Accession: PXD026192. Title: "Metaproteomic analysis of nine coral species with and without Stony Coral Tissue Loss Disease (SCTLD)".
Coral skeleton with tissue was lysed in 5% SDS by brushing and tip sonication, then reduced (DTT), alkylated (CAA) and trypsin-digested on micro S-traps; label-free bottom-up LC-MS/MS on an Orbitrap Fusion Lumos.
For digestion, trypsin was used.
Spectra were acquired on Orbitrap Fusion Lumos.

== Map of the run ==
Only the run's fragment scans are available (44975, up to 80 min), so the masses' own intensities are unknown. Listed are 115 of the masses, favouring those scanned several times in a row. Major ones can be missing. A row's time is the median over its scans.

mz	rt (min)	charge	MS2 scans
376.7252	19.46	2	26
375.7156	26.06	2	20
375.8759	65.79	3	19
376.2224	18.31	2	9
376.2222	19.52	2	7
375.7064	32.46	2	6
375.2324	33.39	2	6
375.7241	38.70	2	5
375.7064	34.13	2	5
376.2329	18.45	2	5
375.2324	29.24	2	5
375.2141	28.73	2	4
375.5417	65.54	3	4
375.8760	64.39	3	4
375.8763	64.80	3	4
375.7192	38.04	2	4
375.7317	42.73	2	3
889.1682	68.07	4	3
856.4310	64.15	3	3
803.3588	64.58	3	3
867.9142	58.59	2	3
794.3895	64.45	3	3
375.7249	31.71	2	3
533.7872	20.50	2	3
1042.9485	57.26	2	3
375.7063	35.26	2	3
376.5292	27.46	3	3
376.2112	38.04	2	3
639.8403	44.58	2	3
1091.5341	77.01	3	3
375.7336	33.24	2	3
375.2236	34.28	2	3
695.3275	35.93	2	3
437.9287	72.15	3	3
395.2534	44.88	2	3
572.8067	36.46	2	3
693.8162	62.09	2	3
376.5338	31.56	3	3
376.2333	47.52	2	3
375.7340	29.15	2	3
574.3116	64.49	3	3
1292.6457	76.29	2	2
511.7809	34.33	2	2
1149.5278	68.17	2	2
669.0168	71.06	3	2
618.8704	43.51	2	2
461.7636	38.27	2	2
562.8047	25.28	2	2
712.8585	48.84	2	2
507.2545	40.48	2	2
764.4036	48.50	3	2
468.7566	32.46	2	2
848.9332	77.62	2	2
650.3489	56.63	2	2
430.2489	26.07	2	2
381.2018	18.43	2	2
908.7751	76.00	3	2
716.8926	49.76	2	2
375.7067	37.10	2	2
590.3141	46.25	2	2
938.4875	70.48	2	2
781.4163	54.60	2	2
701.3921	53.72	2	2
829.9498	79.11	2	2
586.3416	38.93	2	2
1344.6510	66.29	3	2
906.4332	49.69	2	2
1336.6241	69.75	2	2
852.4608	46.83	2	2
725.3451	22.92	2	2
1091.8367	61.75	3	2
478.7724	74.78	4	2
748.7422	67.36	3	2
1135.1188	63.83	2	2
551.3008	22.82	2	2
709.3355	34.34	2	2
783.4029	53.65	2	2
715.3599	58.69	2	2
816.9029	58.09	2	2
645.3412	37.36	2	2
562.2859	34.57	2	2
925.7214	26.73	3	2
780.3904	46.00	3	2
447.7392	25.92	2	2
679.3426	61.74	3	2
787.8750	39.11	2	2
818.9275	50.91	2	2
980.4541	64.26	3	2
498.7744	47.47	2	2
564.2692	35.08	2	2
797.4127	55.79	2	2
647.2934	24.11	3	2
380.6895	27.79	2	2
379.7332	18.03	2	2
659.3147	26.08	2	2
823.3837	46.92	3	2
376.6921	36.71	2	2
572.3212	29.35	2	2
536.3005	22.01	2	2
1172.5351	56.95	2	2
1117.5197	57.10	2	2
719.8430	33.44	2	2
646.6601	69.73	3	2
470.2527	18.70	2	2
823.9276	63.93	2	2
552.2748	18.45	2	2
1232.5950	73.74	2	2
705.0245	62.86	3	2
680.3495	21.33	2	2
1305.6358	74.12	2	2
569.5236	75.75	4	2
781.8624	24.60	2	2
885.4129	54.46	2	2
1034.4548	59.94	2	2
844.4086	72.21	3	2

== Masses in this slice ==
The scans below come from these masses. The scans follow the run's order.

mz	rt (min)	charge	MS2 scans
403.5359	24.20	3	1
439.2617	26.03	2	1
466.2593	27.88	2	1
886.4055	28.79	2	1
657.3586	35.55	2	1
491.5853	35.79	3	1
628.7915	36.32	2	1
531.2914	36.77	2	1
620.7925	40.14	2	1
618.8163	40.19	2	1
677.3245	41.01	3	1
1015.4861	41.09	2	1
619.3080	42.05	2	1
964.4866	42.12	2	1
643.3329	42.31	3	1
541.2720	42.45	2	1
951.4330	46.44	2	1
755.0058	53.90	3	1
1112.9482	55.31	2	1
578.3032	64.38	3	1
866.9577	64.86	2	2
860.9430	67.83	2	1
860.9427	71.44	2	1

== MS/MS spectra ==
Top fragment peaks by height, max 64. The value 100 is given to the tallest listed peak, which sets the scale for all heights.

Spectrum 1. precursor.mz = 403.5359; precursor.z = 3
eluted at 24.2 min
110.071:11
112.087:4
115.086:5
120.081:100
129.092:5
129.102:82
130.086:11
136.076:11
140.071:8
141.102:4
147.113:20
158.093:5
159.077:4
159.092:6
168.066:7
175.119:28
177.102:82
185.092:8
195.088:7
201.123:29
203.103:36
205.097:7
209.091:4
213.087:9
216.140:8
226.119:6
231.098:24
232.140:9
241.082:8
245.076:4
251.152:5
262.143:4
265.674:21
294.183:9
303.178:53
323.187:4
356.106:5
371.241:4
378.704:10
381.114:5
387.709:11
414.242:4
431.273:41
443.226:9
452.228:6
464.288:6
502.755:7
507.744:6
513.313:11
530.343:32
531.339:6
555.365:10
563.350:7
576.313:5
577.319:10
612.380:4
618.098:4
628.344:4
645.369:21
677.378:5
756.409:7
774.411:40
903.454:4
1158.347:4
Best match: GFTEDQ(deam)VKAGR (0.65); alternatively GFTEQ(deam)DVKAGR (0.35)
Two adjacent residues could be the other way round.
What each peak is for the leading candidate:
m/z 175.119: y1 +R
m/z 232.140: y2 +G
m/z 303.178: y3 +A
m/z 431.273: y4 +K
m/z 216.140: y4++
m/z 530.343: y5 +V
m/z 265.674: y5++
m/z 774.411: y7 +DQ(deam)
m/z 387.709: y7++
m/z 903.454: y8 +E
m/z 452.228: y8++
m/z 502.755: y9++ +T
m/z 205.097: b2 +GF
m/z 158.093: y1-NH3
m/z 414.242: y4-NH3
m/z 513.313: y5-NH3
m/z 378.704: y7-H2O++
m/z 443.226: y8-H2O++
m/z 177.102: a2
m/z 203.103: internal TE-CO
m/z 213.087: internal TE-H2O
m/z 231.098: internal TE
m/z 245.076: internal ED
m/z 112.087: immonium R-NH3
m/z 120.081: immonium F

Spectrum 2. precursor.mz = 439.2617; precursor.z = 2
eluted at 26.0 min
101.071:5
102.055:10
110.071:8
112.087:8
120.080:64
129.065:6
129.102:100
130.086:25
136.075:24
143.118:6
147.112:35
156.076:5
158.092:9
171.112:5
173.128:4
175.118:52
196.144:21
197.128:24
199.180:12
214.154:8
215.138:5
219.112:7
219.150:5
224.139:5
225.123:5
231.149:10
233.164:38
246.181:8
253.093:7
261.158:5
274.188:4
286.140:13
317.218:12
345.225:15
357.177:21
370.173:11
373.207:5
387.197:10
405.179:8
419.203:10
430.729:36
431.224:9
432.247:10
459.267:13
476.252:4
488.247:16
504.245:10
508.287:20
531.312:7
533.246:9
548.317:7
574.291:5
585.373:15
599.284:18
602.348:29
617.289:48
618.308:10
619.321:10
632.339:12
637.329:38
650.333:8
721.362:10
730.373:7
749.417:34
Best match: KFAVDAVK (0.99)
What each peak is:
m/z 147.112: y1 +K
m/z 246.181: y2 +V
m/z 317.218: y3 +A
m/z 432.247: y4 +D
m/z 531.312: y5 +V
m/z 602.348: y6 +A
m/z 749.417: y7 +F
m/z 632.339: b6
m/z 129.102: y1-H2O
m/z 130.086: y1-NH3
m/z 286.140: internal AVD
m/z 357.177: internal AVDA
m/z 120.080: immonium F

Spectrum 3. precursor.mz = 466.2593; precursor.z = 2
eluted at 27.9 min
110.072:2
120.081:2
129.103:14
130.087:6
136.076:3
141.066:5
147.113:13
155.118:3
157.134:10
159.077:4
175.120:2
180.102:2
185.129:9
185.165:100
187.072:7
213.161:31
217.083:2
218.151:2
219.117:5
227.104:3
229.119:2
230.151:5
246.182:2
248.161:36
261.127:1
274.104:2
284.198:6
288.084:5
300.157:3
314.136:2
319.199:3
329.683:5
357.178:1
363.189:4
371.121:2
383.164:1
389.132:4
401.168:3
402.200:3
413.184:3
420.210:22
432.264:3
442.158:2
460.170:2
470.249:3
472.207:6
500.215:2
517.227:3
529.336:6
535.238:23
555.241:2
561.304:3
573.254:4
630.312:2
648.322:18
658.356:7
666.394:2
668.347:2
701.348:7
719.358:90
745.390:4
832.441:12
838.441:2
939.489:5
Best match: VLALDGDTK (0.99)
What each peak is:
m/z 147.113: y1 +K
m/z 248.161: y2 +T
m/z 363.189: y3 +D
m/z 420.210: y4 +G
m/z 535.238: y5 +D
m/z 648.322: y6 +L
m/z 719.358: y7 +A
m/z 832.441: y8 +L
m/z 213.161: b2 +VL
m/z 284.198: b3 +A
m/z 129.103: y1-H2O
m/z 130.087: y1-NH3
m/z 230.151: y2-H2O
m/z 402.200: y4-H2O
m/z 517.227: y5-H2O
m/z 630.312: y6-H2O
m/z 701.348: y7-H2O
m/z 185.165: a2
m/z 157.134: internal LA-CO
m/z 185.129: internal LA
m/z 217.083: internal DT
m/z 229.119: internal LD
m/z 274.104: internal GDT
m/z 288.084: internal DGD
m/z 300.157: internal ALD
m/z 357.178: internal ALDG
m/z 389.132: internal DGDT
m/z 401.168: internal LDGD

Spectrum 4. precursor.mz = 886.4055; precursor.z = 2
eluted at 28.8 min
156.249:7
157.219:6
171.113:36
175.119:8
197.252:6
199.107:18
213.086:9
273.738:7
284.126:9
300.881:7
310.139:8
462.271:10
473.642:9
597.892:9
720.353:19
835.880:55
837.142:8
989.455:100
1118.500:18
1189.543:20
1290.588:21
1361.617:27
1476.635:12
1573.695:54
Best match: TPPDATAEPGDEESVTR (0.99)
What each peak is:
m/z 175.119: y1 +R
m/z 462.271: y4 +SVT
m/z 720.353: y6 +EE
m/z 989.455: y9 +PGD
m/z 1118.500: y10 +E
m/z 1189.543: y11 +A
m/z 1290.588: y12 +T
m/z 1361.617: y13 +A
m/z 1476.635: y14 +D
m/z 1573.695: y15 +P
m/z 835.880: y16++ +P
m/z 199.107: b2 +TP
m/z 171.113: a2
m/z 213.086: internal PD
m/z 284.126: internal PDA
m/z 310.139: internal PPD

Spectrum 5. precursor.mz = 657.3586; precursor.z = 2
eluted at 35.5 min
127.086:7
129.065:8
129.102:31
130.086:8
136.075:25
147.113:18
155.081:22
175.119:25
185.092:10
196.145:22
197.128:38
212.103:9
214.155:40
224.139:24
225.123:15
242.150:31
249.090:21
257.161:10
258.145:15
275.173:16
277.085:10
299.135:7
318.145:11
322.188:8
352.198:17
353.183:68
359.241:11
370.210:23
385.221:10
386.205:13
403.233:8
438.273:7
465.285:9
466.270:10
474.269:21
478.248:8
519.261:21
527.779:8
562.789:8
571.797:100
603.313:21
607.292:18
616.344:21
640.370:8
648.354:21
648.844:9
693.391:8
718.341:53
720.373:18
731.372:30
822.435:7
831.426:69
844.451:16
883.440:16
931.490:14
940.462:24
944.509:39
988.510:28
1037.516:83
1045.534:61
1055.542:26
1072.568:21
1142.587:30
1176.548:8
Best match: no peptide assigned

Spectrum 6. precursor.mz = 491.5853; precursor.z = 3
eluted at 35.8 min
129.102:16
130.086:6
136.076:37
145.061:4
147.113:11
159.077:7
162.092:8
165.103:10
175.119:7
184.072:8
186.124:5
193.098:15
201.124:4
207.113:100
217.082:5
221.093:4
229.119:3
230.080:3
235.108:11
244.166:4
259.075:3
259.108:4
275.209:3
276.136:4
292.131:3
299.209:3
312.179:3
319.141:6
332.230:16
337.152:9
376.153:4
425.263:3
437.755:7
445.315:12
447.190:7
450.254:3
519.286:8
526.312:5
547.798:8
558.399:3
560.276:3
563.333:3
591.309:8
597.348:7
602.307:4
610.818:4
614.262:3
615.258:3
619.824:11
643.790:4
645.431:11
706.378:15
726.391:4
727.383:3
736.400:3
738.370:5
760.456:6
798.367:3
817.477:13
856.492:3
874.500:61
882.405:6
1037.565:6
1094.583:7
Best match: SFGSGYGGN(deam)SLLGKK (0.99)
What each peak is:
m/z 147.113: y1 +K
m/z 275.209: y2 +K
m/z 332.230: y3 +G
m/z 445.315: y4 +L
m/z 558.399: y5 +L
m/z 645.431: y6 +S
m/z 760.456: y7 +N(deam)
m/z 817.477: y8 +G
m/z 874.500: y9 +G
m/z 437.755: y9++
m/z 1037.565: y10 +Y
m/z 519.286: y10++
m/z 1094.583: y11 +G
m/z 547.798: y11++
m/z 591.309: y12++ +S
m/z 619.824: y13++ +G
m/z 235.108: b2 +SF
m/z 292.131: b3 +G
m/z 129.102: y1-H2O
m/z 130.086: y1-NH3
m/z 856.492: y9-H2O
m/z 610.818: y13-H2O++
m/z 207.113: a2
m/z 145.061: internal GS
m/z 186.124: internal GK
m/z 193.098: internal GY-CO
m/z 201.124: internal SL
m/z 221.093: internal GY
m/z 299.209: internal LGK
m/z 136.076: immonium Y

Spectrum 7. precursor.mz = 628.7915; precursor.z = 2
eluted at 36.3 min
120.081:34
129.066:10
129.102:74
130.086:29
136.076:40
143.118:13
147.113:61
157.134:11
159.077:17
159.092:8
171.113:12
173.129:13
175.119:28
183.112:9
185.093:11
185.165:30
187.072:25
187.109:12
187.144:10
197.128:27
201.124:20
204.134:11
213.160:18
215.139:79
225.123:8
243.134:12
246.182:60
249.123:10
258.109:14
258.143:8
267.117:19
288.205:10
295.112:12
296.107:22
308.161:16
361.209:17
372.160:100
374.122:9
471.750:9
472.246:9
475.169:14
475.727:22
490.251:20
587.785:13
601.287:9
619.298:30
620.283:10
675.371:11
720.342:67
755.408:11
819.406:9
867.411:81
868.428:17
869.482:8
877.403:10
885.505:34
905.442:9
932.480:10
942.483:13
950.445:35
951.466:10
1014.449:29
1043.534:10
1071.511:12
Best match: EIM(ox)FTEEDVK (0.99)
What each peak is:
m/z 147.113: y1 +K
m/z 246.182: y2 +V
m/z 361.209: y3 +D
m/z 490.251: y4 +E
m/z 619.298: y5 +E
m/z 720.342: y6 +T
m/z 867.411: y7 +F
m/z 1014.449: y8 +M(ox)
m/z 243.134: b2 +EI
m/z 129.102: y1-H2O
m/z 130.086: y1-NH3
m/z 472.246: y4-H2O
m/z 601.287: y5-H2O
m/z 950.445: y8-CH4SO
m/z 225.123: b2-H2O
m/z 372.160: b3-H2O
m/z 215.139: a2
m/z 620.283: prec-NH3++
m/z 249.123: internal FT
m/z 267.117: internal M(ox)F-CO
m/z 295.112: internal M(ox)F
m/z 374.122: internal EED
m/z 475.169: internal TEED
m/z 120.081: immonium F

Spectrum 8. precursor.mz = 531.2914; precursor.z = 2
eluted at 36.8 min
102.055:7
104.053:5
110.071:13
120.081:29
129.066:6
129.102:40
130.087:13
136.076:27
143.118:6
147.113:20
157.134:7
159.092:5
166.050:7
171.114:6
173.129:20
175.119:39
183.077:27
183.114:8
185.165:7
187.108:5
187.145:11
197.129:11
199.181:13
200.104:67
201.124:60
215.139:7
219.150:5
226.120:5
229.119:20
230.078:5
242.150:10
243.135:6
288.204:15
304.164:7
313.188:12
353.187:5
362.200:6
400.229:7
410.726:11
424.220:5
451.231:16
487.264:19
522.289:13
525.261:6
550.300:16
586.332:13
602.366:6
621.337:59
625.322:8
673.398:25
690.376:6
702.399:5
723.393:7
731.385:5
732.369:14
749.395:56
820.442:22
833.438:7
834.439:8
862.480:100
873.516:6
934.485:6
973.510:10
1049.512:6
Best match: AQLQAVFER (0.99)
What each peak is:
m/z 175.119: y1 +R
m/z 304.164: y2 +E
m/z 451.231: y3 +F
m/z 550.300: y4 +V
m/z 621.337: y5 +A
m/z 749.395: y6 +Q
m/z 862.480: y7 +L
m/z 200.104: b2 +AQ
m/z 313.188: b3 +L
m/z 731.385: y6-H2O
m/z 732.369: y6-NH3
m/z 973.510: y8-NH3
m/z 487.264: y8-NH3++
m/z 183.077: b2-NH3
m/z 424.220: b4-NH3
m/z 522.289: prec-H2O++
m/z 143.118: internal AV-CO
m/z 171.114: internal AV
m/z 242.150: internal QL
m/z 102.055: immonium E
m/z 120.081: immonium F

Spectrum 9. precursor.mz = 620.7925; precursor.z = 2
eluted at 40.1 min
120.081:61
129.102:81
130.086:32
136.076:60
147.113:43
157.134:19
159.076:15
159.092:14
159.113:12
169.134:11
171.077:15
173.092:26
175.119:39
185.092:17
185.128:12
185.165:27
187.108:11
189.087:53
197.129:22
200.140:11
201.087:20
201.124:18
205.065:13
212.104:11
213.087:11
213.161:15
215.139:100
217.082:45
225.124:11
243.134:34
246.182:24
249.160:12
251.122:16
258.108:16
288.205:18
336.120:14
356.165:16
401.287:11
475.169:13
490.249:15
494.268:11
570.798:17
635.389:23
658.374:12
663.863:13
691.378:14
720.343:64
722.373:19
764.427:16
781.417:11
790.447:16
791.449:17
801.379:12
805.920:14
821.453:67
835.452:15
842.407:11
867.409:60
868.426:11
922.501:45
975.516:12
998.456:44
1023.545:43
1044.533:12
Relative to scan 7, this peptide measures about 16.00 Da lighter. Shared peaks include scan 7's b2, y1, y2, y4, y6 and y7. Shifted by that mass: scan 7's y8 to 998.456.
Best match: EIMFTEEDVK (0.99)
What each peak is:
m/z 147.113: y1 +K
m/z 246.182: y2 +V
m/z 490.249: y4 +ED
m/z 720.343: y6 +TE
m/z 867.409: y7 +F
m/z 998.456: y8 +M
m/z 243.134: b2 +EI
m/z 129.102: y1-H2O
m/z 130.086: y1-NH3
m/z 225.124: b2-H2O
m/z 356.165: b3-H2O
m/z 215.139: a2
m/z 475.169: internal TEED
m/z 120.081: immonium F

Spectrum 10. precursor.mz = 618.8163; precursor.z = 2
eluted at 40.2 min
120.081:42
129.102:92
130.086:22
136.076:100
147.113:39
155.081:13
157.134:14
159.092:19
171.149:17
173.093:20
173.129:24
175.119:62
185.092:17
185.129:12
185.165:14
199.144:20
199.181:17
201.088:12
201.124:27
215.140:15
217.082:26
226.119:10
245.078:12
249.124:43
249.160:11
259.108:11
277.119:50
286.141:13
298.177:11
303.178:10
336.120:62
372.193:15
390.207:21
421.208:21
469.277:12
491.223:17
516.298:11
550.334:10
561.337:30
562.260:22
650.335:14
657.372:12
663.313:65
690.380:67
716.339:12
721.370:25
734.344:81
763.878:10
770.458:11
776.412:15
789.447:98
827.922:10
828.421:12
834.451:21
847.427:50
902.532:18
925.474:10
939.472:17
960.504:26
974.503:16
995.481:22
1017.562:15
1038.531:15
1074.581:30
Best match: EFLLATASNDR (0.99)
What each peak is:
m/z 175.119: y1 +R
m/z 491.223: y4 +SND
m/z 562.260: y5 +A
m/z 663.313: y6 +T
m/z 734.344: y7 +A
m/z 847.427: y8 +L
m/z 960.504: y9 +L
m/z 277.119: b2 +EF
m/z 390.207: b3 +L
m/z 716.339: y7-H2O
m/z 259.108: b2-H2O
m/z 372.193: b3-H2O
m/z 249.124: a2
m/z 120.081: immonium F

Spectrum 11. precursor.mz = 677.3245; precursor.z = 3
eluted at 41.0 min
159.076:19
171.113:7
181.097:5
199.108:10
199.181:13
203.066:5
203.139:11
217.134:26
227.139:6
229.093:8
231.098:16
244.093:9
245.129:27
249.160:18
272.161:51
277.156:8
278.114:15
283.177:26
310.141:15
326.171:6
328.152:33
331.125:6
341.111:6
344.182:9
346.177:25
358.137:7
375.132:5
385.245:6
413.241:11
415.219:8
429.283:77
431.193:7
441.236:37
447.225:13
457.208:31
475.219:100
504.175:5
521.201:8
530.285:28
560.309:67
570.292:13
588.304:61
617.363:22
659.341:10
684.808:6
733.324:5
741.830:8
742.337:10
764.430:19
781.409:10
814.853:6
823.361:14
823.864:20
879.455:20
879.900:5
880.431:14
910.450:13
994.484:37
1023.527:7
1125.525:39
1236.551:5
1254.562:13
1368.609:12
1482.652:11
Best match: TGIIYNNEMDDFSTPGKK (0.99)
What each peak is:
m/z 429.283: y4
m/z 617.363: y6 +ST
m/z 764.430: y7 +F
m/z 879.455: y8 +D
m/z 994.484: y9 +D
m/z 1125.525: y10 +M
m/z 1254.562: y11 +E
m/z 1368.609: y12 +N
m/z 684.808: y12++
m/z 1482.652: y13 +N
m/z 741.830: y13++
m/z 823.361: y14++ +Y
m/z 879.900: y15++ +I
m/z 159.076: b2 +TG
m/z 272.161: b3 +I
m/z 385.245: b4 +I
m/z 1236.551: y11-H2O
m/z 814.853: y14-NH3++
m/z 283.177: internal PGK
m/z 358.137: internal NNE
m/z 375.132: internal NEM
m/z 521.201: internal YNNE
m/z 742.337: y13++ iso1
m/z 823.864: y14++ iso1

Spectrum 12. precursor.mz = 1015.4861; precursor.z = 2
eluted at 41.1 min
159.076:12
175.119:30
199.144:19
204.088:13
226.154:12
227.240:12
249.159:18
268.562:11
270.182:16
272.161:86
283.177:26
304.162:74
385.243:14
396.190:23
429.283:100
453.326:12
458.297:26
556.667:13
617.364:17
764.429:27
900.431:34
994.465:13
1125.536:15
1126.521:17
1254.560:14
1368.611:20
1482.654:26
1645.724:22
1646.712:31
The same neutral mass as scan 11, in a different charge state and at about the same time. The peaks in common include that scan's y4, y6, y7, y9, y10, y11, y12 and y13.
Best match: TGIIYNNEMDDFSTPGKK (0.99)
What each peak is:
m/z 429.283: y4
m/z 617.364: y6 +ST
m/z 764.429: y7 +F
m/z 994.465: y9 +DD
m/z 1125.536: y10 +M
m/z 1254.560: y11 +E
m/z 1368.611: y12 +N
m/z 1482.654: y13 +N
m/z 1645.724: y14 +Y
m/z 159.076: b2 +TG
m/z 272.161: b3 +I
m/z 385.243: b4 +I
m/z 283.177: internal PGK

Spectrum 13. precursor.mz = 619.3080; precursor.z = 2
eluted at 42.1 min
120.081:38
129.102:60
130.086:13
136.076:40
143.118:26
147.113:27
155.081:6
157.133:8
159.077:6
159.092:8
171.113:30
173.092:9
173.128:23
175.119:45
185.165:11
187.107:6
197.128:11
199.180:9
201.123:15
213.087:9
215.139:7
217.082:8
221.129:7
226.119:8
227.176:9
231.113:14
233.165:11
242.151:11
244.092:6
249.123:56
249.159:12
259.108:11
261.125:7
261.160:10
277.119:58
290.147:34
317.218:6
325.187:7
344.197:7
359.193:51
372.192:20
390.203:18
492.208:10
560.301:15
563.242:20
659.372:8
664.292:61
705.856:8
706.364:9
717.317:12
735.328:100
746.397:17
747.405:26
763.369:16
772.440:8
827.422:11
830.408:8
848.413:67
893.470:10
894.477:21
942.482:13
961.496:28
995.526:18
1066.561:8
Relative to scan 10, this peptide measures about 0.98 Da heavier. Shared peaks include scan 10's b2, b3 and y1. Moved by the same mass: scan 10's y4 to 492.208, y5 to 563.242, y6 to 664.292, y7 to 735.328, y8 to 848.413.
Best match: EFLLATASN(deam)DR (0.98)
What each peak is:
m/z 175.119: y1 +R
m/z 290.147: y2 +D
m/z 492.208: y4 +SN(deam)
m/z 563.242: y5 +A
m/z 664.292: y6 +T
m/z 735.328: y7 +A
m/z 848.413: y8 +L
m/z 961.496: y9 +L
m/z 277.119: b2 +EF
m/z 390.203: b3 +L
m/z 717.317: y7-H2O
m/z 830.408: y8-H2O
m/z 259.108: b2-H2O
m/z 372.192: b3-H2O
m/z 249.123: a2
m/z 155.081: internal AT-H2O
m/z 159.077: internal AS
m/z 173.092: internal AT
m/z 199.180: internal LL-CO
m/z 227.176: internal LL
m/z 233.165: internal FL-CO
m/z 261.160: internal FL
m/z 120.081: immonium F

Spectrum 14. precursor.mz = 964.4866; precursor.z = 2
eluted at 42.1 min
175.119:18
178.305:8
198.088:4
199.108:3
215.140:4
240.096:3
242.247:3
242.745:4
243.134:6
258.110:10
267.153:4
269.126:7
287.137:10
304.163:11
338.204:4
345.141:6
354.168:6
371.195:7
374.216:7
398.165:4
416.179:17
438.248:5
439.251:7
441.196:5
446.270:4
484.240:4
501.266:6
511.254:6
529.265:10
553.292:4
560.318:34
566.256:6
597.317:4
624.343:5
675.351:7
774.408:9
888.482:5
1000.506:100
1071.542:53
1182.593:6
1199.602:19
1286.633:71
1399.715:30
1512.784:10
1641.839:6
Best match: ASQELLSQAPEVDTVANR (0.90)
What each peak is:
m/z 175.119: y1 +R
m/z 560.318: y5
m/z 675.351: y6 +D
m/z 774.408: y7 +V
m/z 1000.506: y9 +PE
m/z 1071.542: y10 +A
m/z 1199.602: y11 +Q
m/z 1286.633: y12 +S
m/z 1399.715: y13 +L
m/z 1512.784: y14 +L
m/z 1641.839: y15 +E
m/z 287.137: b3 +ASQ
m/z 416.179: b4 +E
m/z 529.265: b5 +L
m/z 1182.593: y11-NH3
m/z 269.126: b3-H2O
m/z 398.165: b4-H2O
m/z 511.254: b5-H2O
m/z 624.343: b6-H2O
m/z 501.266: a5
m/z 215.140: internal EL-CO
m/z 240.096: internal QE-H2O
m/z 243.134: internal EL
m/z 258.110: internal QE
m/z 345.141: internal SQE
m/z 371.195: internal QEL
m/z 441.196: internal PEVD

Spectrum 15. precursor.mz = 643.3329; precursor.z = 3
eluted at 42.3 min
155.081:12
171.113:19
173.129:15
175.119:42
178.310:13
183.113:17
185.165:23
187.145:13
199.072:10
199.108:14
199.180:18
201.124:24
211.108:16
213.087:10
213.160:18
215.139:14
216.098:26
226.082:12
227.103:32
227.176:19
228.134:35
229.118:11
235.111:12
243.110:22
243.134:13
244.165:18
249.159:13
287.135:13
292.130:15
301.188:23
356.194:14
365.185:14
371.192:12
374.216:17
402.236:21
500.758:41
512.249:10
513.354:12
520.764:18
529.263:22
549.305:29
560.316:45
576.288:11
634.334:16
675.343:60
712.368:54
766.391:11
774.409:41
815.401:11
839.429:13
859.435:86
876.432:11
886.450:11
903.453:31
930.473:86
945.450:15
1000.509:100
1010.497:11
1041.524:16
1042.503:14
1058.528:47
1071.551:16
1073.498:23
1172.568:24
Same neutral mass as scan 14, in a different charge state and at about the same time. Shared peaks include that scan's b3, b5, y1, y5, y6, y7, y9 and y10.
Best match: ASQELLSQAPEVDTVANR (0.99)
What each peak is:
m/z 175.119: y1 +R
m/z 560.316: y5
m/z 675.343: y6 +D
m/z 774.409: y7 +V
m/z 903.453: y8 +E
m/z 1000.509: y9 +P
m/z 500.758: y9++
m/z 1071.551: y10 +A
m/z 287.135: b3 +ASQ
m/z 529.263: b5 +EL
m/z 839.429: b8-H2O
m/z 371.192: internal QEL

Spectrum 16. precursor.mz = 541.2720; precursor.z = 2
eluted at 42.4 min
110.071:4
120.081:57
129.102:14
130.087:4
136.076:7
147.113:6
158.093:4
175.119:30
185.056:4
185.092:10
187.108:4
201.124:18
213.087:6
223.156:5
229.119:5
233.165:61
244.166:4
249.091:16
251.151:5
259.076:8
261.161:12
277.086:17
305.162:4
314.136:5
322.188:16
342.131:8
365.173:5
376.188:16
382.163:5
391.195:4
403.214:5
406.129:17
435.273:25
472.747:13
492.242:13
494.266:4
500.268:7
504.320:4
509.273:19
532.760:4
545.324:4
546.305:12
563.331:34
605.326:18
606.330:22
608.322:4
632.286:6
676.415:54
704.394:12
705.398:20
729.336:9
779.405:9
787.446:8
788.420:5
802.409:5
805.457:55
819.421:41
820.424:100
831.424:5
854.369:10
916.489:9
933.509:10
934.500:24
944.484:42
Best match: M(ox)EELQLFR (0.99)
What each peak is:
m/z 175.119: y1 +R
m/z 322.188: y2 +F
m/z 435.273: y3 +L
m/z 563.331: y4 +Q
m/z 676.415: y5 +L
m/z 805.457: y6 +E
m/z 934.500: y7 +E
m/z 277.086: b2 +M(ox)E
m/z 406.129: b3 +E
m/z 158.093: y1-NH3
m/z 305.162: y2-NH3
m/z 545.324: y4-H2O
m/z 546.305: y4-NH3
m/z 787.446: y6-H2O
m/z 916.489: y7-H2O
m/z 213.087: b2-CH4SO
m/z 259.076: b2-H2O
m/z 342.131: b3-CH4SO
m/z 249.091: a2
m/z 509.273: prec-CH4SO++
m/z 532.760: prec-NH3++
m/z 233.165: internal LF-CO
m/z 261.161: internal LF
m/z 120.081: immonium F

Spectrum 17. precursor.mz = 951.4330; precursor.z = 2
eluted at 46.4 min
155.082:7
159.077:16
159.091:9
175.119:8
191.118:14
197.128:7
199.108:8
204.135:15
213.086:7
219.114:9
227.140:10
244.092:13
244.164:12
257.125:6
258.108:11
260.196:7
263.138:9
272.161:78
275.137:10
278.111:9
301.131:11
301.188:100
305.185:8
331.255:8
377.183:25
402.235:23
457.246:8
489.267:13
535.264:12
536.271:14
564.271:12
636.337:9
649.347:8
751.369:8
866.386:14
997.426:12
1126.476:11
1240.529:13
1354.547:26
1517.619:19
Relative to scan 11, this peptide measures about 128.10 Da lighter. Shared peaks include that scan's b2 and b3. Shifted by that mass: scan 11's y4 to 301.188 (y3 here), y6 to 489.267 (y5 here), y7 to 636.337 (y6 here), y8 to 751.369 (y7 here), y9 to 866.386 (y8 here).
Best match: TGIIYNNEMDDFSTPGK (0.99)
What each peak is:
m/z 204.135: y2 +GK
m/z 301.188: y3 +P
m/z 402.235: y4 +T
m/z 489.267: y5 +S
m/z 636.337: y6 +F
m/z 751.369: y7 +D
m/z 866.386: y8 +D
m/z 997.426: y9 +M
m/z 1126.476: y10 +E
m/z 1240.529: y11 +N
m/z 1354.547: y12 +N
m/z 1517.619: y13 +Y
m/z 159.077: b2 +TG
m/z 272.161: b3 +I
m/z 244.164: a3
m/z 155.082: internal PG
m/z 199.108: internal TP
m/z 244.092: internal NE

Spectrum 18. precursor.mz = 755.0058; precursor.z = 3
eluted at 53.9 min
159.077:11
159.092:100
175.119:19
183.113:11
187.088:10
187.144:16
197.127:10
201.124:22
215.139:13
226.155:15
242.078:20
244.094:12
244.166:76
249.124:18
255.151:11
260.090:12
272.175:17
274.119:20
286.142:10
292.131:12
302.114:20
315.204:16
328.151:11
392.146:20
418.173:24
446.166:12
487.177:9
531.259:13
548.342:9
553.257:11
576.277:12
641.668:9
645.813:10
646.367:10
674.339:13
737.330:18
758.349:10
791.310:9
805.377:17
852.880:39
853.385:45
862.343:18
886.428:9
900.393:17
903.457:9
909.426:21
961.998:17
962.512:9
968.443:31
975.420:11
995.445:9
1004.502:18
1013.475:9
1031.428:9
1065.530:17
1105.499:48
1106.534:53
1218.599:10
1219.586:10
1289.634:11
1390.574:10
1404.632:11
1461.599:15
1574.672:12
Best match: GSDWLGDQDAIHYMTEEAPK (0.99)
What each peak is:
m/z 244.166: y2 +PK
m/z 315.204: y3 +A
m/z 674.339: y6 +TEE
m/z 805.377: y7 +M
m/z 968.443: y8 +Y
m/z 1105.499: y9 +H
m/z 553.257: y9++
m/z 1218.599: y10 +I
m/z 1289.634: y11 +A
m/z 1404.632: y12 +D
m/z 852.880: y15++ +GDQ
m/z 909.426: y16++ +L
m/z 260.090: b3 +GSD
m/z 446.166: b4 +W
m/z 226.155: y2-H2O
m/z 758.349: y13-NH3++
m/z 242.078: b3-H2O
m/z 418.173: a4
m/z 286.142: internal LGD
m/z 159.092: immonium W
m/z 853.385: y15++ iso1

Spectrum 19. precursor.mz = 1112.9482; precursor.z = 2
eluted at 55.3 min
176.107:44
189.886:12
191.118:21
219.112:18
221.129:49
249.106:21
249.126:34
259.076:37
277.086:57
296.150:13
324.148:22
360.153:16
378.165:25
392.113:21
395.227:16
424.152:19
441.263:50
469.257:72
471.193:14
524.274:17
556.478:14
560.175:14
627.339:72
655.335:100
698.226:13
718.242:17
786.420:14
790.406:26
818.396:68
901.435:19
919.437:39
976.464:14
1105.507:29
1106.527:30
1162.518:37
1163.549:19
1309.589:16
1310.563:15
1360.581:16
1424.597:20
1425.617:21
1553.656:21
Best match: AFLHWYTGEGM(ox)DEM(ox)EFTE (0.99)
What each peak is:
m/z 249.106: y2 +TE
m/z 219.112: b2 +AF
m/z 469.257: b4 +LH
m/z 655.335: b5 +W
m/z 818.396: b6 +Y
m/z 919.437: b7 +T
m/z 976.464: b8 +G
m/z 1105.507: b9 +E
m/z 1162.518: b10 +G
m/z 1309.589: b11 +M(ox)
m/z 1424.597: b12 +D
m/z 1553.656: b13 +E
m/z 378.165: y3-H2O
m/z 901.435: b7-H2O
m/z 191.118: a2
m/z 441.263: a4
m/z 627.339: a5
m/z 790.406: a6
m/z 259.076: internal EM(ox)-H2O
m/z 277.086: internal EM(ox)
m/z 392.113: internal M(ox)DE
m/z 424.152: internal M(ox)EF

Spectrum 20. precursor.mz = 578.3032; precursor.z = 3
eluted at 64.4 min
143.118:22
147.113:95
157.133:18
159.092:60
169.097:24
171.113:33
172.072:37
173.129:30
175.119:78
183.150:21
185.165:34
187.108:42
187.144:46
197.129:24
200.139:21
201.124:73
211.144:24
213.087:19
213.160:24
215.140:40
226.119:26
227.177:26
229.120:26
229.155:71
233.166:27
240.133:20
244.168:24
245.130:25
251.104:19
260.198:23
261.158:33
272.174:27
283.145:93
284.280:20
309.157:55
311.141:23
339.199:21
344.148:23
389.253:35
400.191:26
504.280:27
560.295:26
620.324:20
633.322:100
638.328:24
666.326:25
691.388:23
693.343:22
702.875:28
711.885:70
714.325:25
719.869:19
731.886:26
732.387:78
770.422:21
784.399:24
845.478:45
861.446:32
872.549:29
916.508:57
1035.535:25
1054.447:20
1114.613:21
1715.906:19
Best match: FYPPNPTALVEDITR (0.99)
What each peak is:
m/z 175.119: y1 +R
m/z 389.253: y3 +IT
m/z 504.280: y4 +D
m/z 633.322: y5 +E
m/z 732.387: y6 +V
m/z 845.478: y7 +L
m/z 916.508: y8 +A
m/z 1114.613: y10 +PT
m/z 711.885: y13++ +PPN
m/z 311.141: b2 +FY
m/z 702.875: y13-H2O++
m/z 784.399: y14-H2O++
m/z 283.145: a2
m/z 309.157: internal PPN
m/z 344.148: internal VED

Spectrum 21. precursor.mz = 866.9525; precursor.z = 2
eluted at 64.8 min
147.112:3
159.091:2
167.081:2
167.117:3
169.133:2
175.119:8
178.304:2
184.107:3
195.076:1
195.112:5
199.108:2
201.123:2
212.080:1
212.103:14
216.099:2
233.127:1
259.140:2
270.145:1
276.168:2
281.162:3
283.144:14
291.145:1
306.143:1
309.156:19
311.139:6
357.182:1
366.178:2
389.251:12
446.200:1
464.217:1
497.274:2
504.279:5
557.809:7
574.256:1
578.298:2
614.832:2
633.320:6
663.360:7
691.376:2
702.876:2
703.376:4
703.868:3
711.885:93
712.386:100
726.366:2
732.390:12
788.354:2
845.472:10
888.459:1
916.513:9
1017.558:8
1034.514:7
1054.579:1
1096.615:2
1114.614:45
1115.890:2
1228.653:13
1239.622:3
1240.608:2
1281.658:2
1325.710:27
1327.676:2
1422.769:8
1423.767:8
Same neutral mass as scan 20, in a different charge state and at about the same time. Shared peaks include scan 20's y3, y4, y5, y6, y7, y8, y10 and y13++.
Best match: FYPPNPTALVEDITR (0.99)
What each peak is:
m/z 175.119: y1 +R
m/z 276.168: y2 +T
m/z 389.251: y3 +I
m/z 504.279: y4 +D
m/z 633.320: y5 +E
m/z 732.390: y6 +V
m/z 845.472: y7 +L
m/z 916.513: y8 +A
m/z 1017.558: y9 +T
m/z 1114.614: y10 +P
m/z 557.809: y10++
m/z 1228.653: y11 +N
m/z 614.832: y11++
m/z 1325.710: y12 +P
m/z 663.360: y12++
m/z 1422.769: y13 +P
m/z 711.885: y13++
m/z 311.139: b2 +FY
m/z 259.140: y2-NH3
m/z 702.876: y13-H2O++
m/z 703.376: y13-NH3++
m/z 283.144: a2
m/z 167.117: internal PP-CO
m/z 184.107: internal PN-CO
m/z 195.112: internal PP
m/z 199.108: internal PT
m/z 212.103: internal PN
m/z 270.145: internal PTA
m/z 309.156: internal PPN
m/z 578.298: internal PPNPTA
m/z 712.386: y13++ iso1
m/z 1423.767: y13 iso1

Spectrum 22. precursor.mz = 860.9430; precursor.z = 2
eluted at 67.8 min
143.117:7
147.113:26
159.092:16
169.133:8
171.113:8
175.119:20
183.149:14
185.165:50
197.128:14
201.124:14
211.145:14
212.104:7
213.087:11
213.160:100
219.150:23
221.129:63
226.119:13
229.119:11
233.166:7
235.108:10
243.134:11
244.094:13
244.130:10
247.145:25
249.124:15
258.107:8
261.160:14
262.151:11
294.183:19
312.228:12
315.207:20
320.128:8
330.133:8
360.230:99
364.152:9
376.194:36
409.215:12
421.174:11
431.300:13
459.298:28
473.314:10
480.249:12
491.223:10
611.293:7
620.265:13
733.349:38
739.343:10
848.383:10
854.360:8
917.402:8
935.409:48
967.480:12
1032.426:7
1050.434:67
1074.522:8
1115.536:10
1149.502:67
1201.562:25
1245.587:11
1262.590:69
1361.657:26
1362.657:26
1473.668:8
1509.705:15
Best match: VLFVLVDTDVEDNSR (0.99)
What each peak is:
m/z 175.119: y1 +R
m/z 262.151: y2 +S
m/z 376.194: y3 +N
m/z 491.223: y4 +D
m/z 620.265: y5 +E
m/z 935.409: y8 +TDV
m/z 1050.434: y9 +D
m/z 1149.502: y10 +V
m/z 1262.590: y11 +L
m/z 1361.657: y12 +V
m/z 213.160: b2 +VL
m/z 360.230: b3 +F
m/z 459.298: b4 +V
m/z 917.402: y8-H2O
m/z 1032.426: y9-H2O
m/z 185.165: a2
m/z 431.300: a4
m/z 201.124: internal VE-CO
m/z 219.150: internal FV-CO
m/z 229.119: internal VE
m/z 233.166: internal LF-CO
m/z 247.145: internal FV
m/z 261.160: internal LF
m/z 312.228: internal VLV
m/z 473.314: internal LFVL
m/z 1362.657: y12 iso1

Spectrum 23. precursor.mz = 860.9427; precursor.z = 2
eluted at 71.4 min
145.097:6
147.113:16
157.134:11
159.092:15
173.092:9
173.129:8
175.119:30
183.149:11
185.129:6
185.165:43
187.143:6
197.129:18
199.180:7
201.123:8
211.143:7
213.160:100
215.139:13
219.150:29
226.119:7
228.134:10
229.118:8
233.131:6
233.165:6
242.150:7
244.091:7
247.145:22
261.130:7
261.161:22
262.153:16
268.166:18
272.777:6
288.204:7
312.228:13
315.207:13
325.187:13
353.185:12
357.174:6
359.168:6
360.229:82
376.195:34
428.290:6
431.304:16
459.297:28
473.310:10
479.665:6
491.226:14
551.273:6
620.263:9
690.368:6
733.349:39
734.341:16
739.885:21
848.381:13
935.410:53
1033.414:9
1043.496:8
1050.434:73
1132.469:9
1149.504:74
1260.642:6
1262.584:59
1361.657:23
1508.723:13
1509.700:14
The same precursor as scan 22, but 4 min later. The peaks in common include that scan's y3, y4, y5, y8, y9, y10, y11 and y12.
Best match: VLFVLVDTDVEDNSR (0.99)
What each peak is:
m/z 175.119: y1 +R
m/z 262.153: y2 +S
m/z 376.195: y3 +N
m/z 491.226: y4 +D
m/z 620.263: y5 +E
m/z 935.410: y8 +TDV
m/z 1050.434: y9 +D
m/z 1149.504: y10 +V
m/z 1262.584: y11 +L
m/z 1361.657: y12 +V
m/z 1508.723: y13 +F
m/z 213.160: b2 +VL
m/z 360.229: b3 +F
m/z 459.297: b4 +V
m/z 359.168: y3-NH3
m/z 1033.414: y9-NH3
m/z 1132.469: y10-NH3
m/z 185.165: a2
m/z 431.304: a4
m/z 201.123: internal VE-CO
m/z 219.150: internal FV-CO
m/z 229.118: internal VE
m/z 233.165: internal LF-CO
m/z 247.145: internal FV
m/z 261.161: internal LF
m/z 312.228: internal VLV
m/z 473.310: internal LFVL

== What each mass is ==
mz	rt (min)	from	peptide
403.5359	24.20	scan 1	GFTEDQ(deam)VKAGR (uncertain)
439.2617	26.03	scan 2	KFAVDAVK
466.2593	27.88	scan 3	VLALDGDTK
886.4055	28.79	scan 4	TPPDATAEPGDEESVTR
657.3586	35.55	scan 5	unlabelled
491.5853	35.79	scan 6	SFGSGYGGN(deam)SLLGKK
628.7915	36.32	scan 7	EIM(ox)FTEEDVK
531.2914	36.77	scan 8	AQLQAVFER
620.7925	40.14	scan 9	EIMFTEEDVK
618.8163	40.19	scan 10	EFLLATASNDR
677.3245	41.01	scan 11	TGIIYNNEMDDFSTPGKK
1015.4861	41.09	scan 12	TGIIYNNEMDDFSTPGKK
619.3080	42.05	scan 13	EFLLATASN(deam)DR
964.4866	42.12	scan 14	ASQELLSQAPEVDTVANR
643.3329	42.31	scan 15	ASQELLSQAPEVDTVANR
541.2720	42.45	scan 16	M(ox)EELQLFR
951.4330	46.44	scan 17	TGIIYNNEMDDFSTPGK
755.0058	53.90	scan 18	GSDWLGDQDAIHYMTEEAPK
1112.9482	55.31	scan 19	AFLHWYTGEGM(ox)DEM(ox)EFTE
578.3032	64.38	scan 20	FYPPNPTALVEDITR
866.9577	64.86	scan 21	FYPPNPTALVEDITR
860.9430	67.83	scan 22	VLFVLVDTDVEDNSR
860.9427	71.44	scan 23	VLFVLVDTDVEDNSR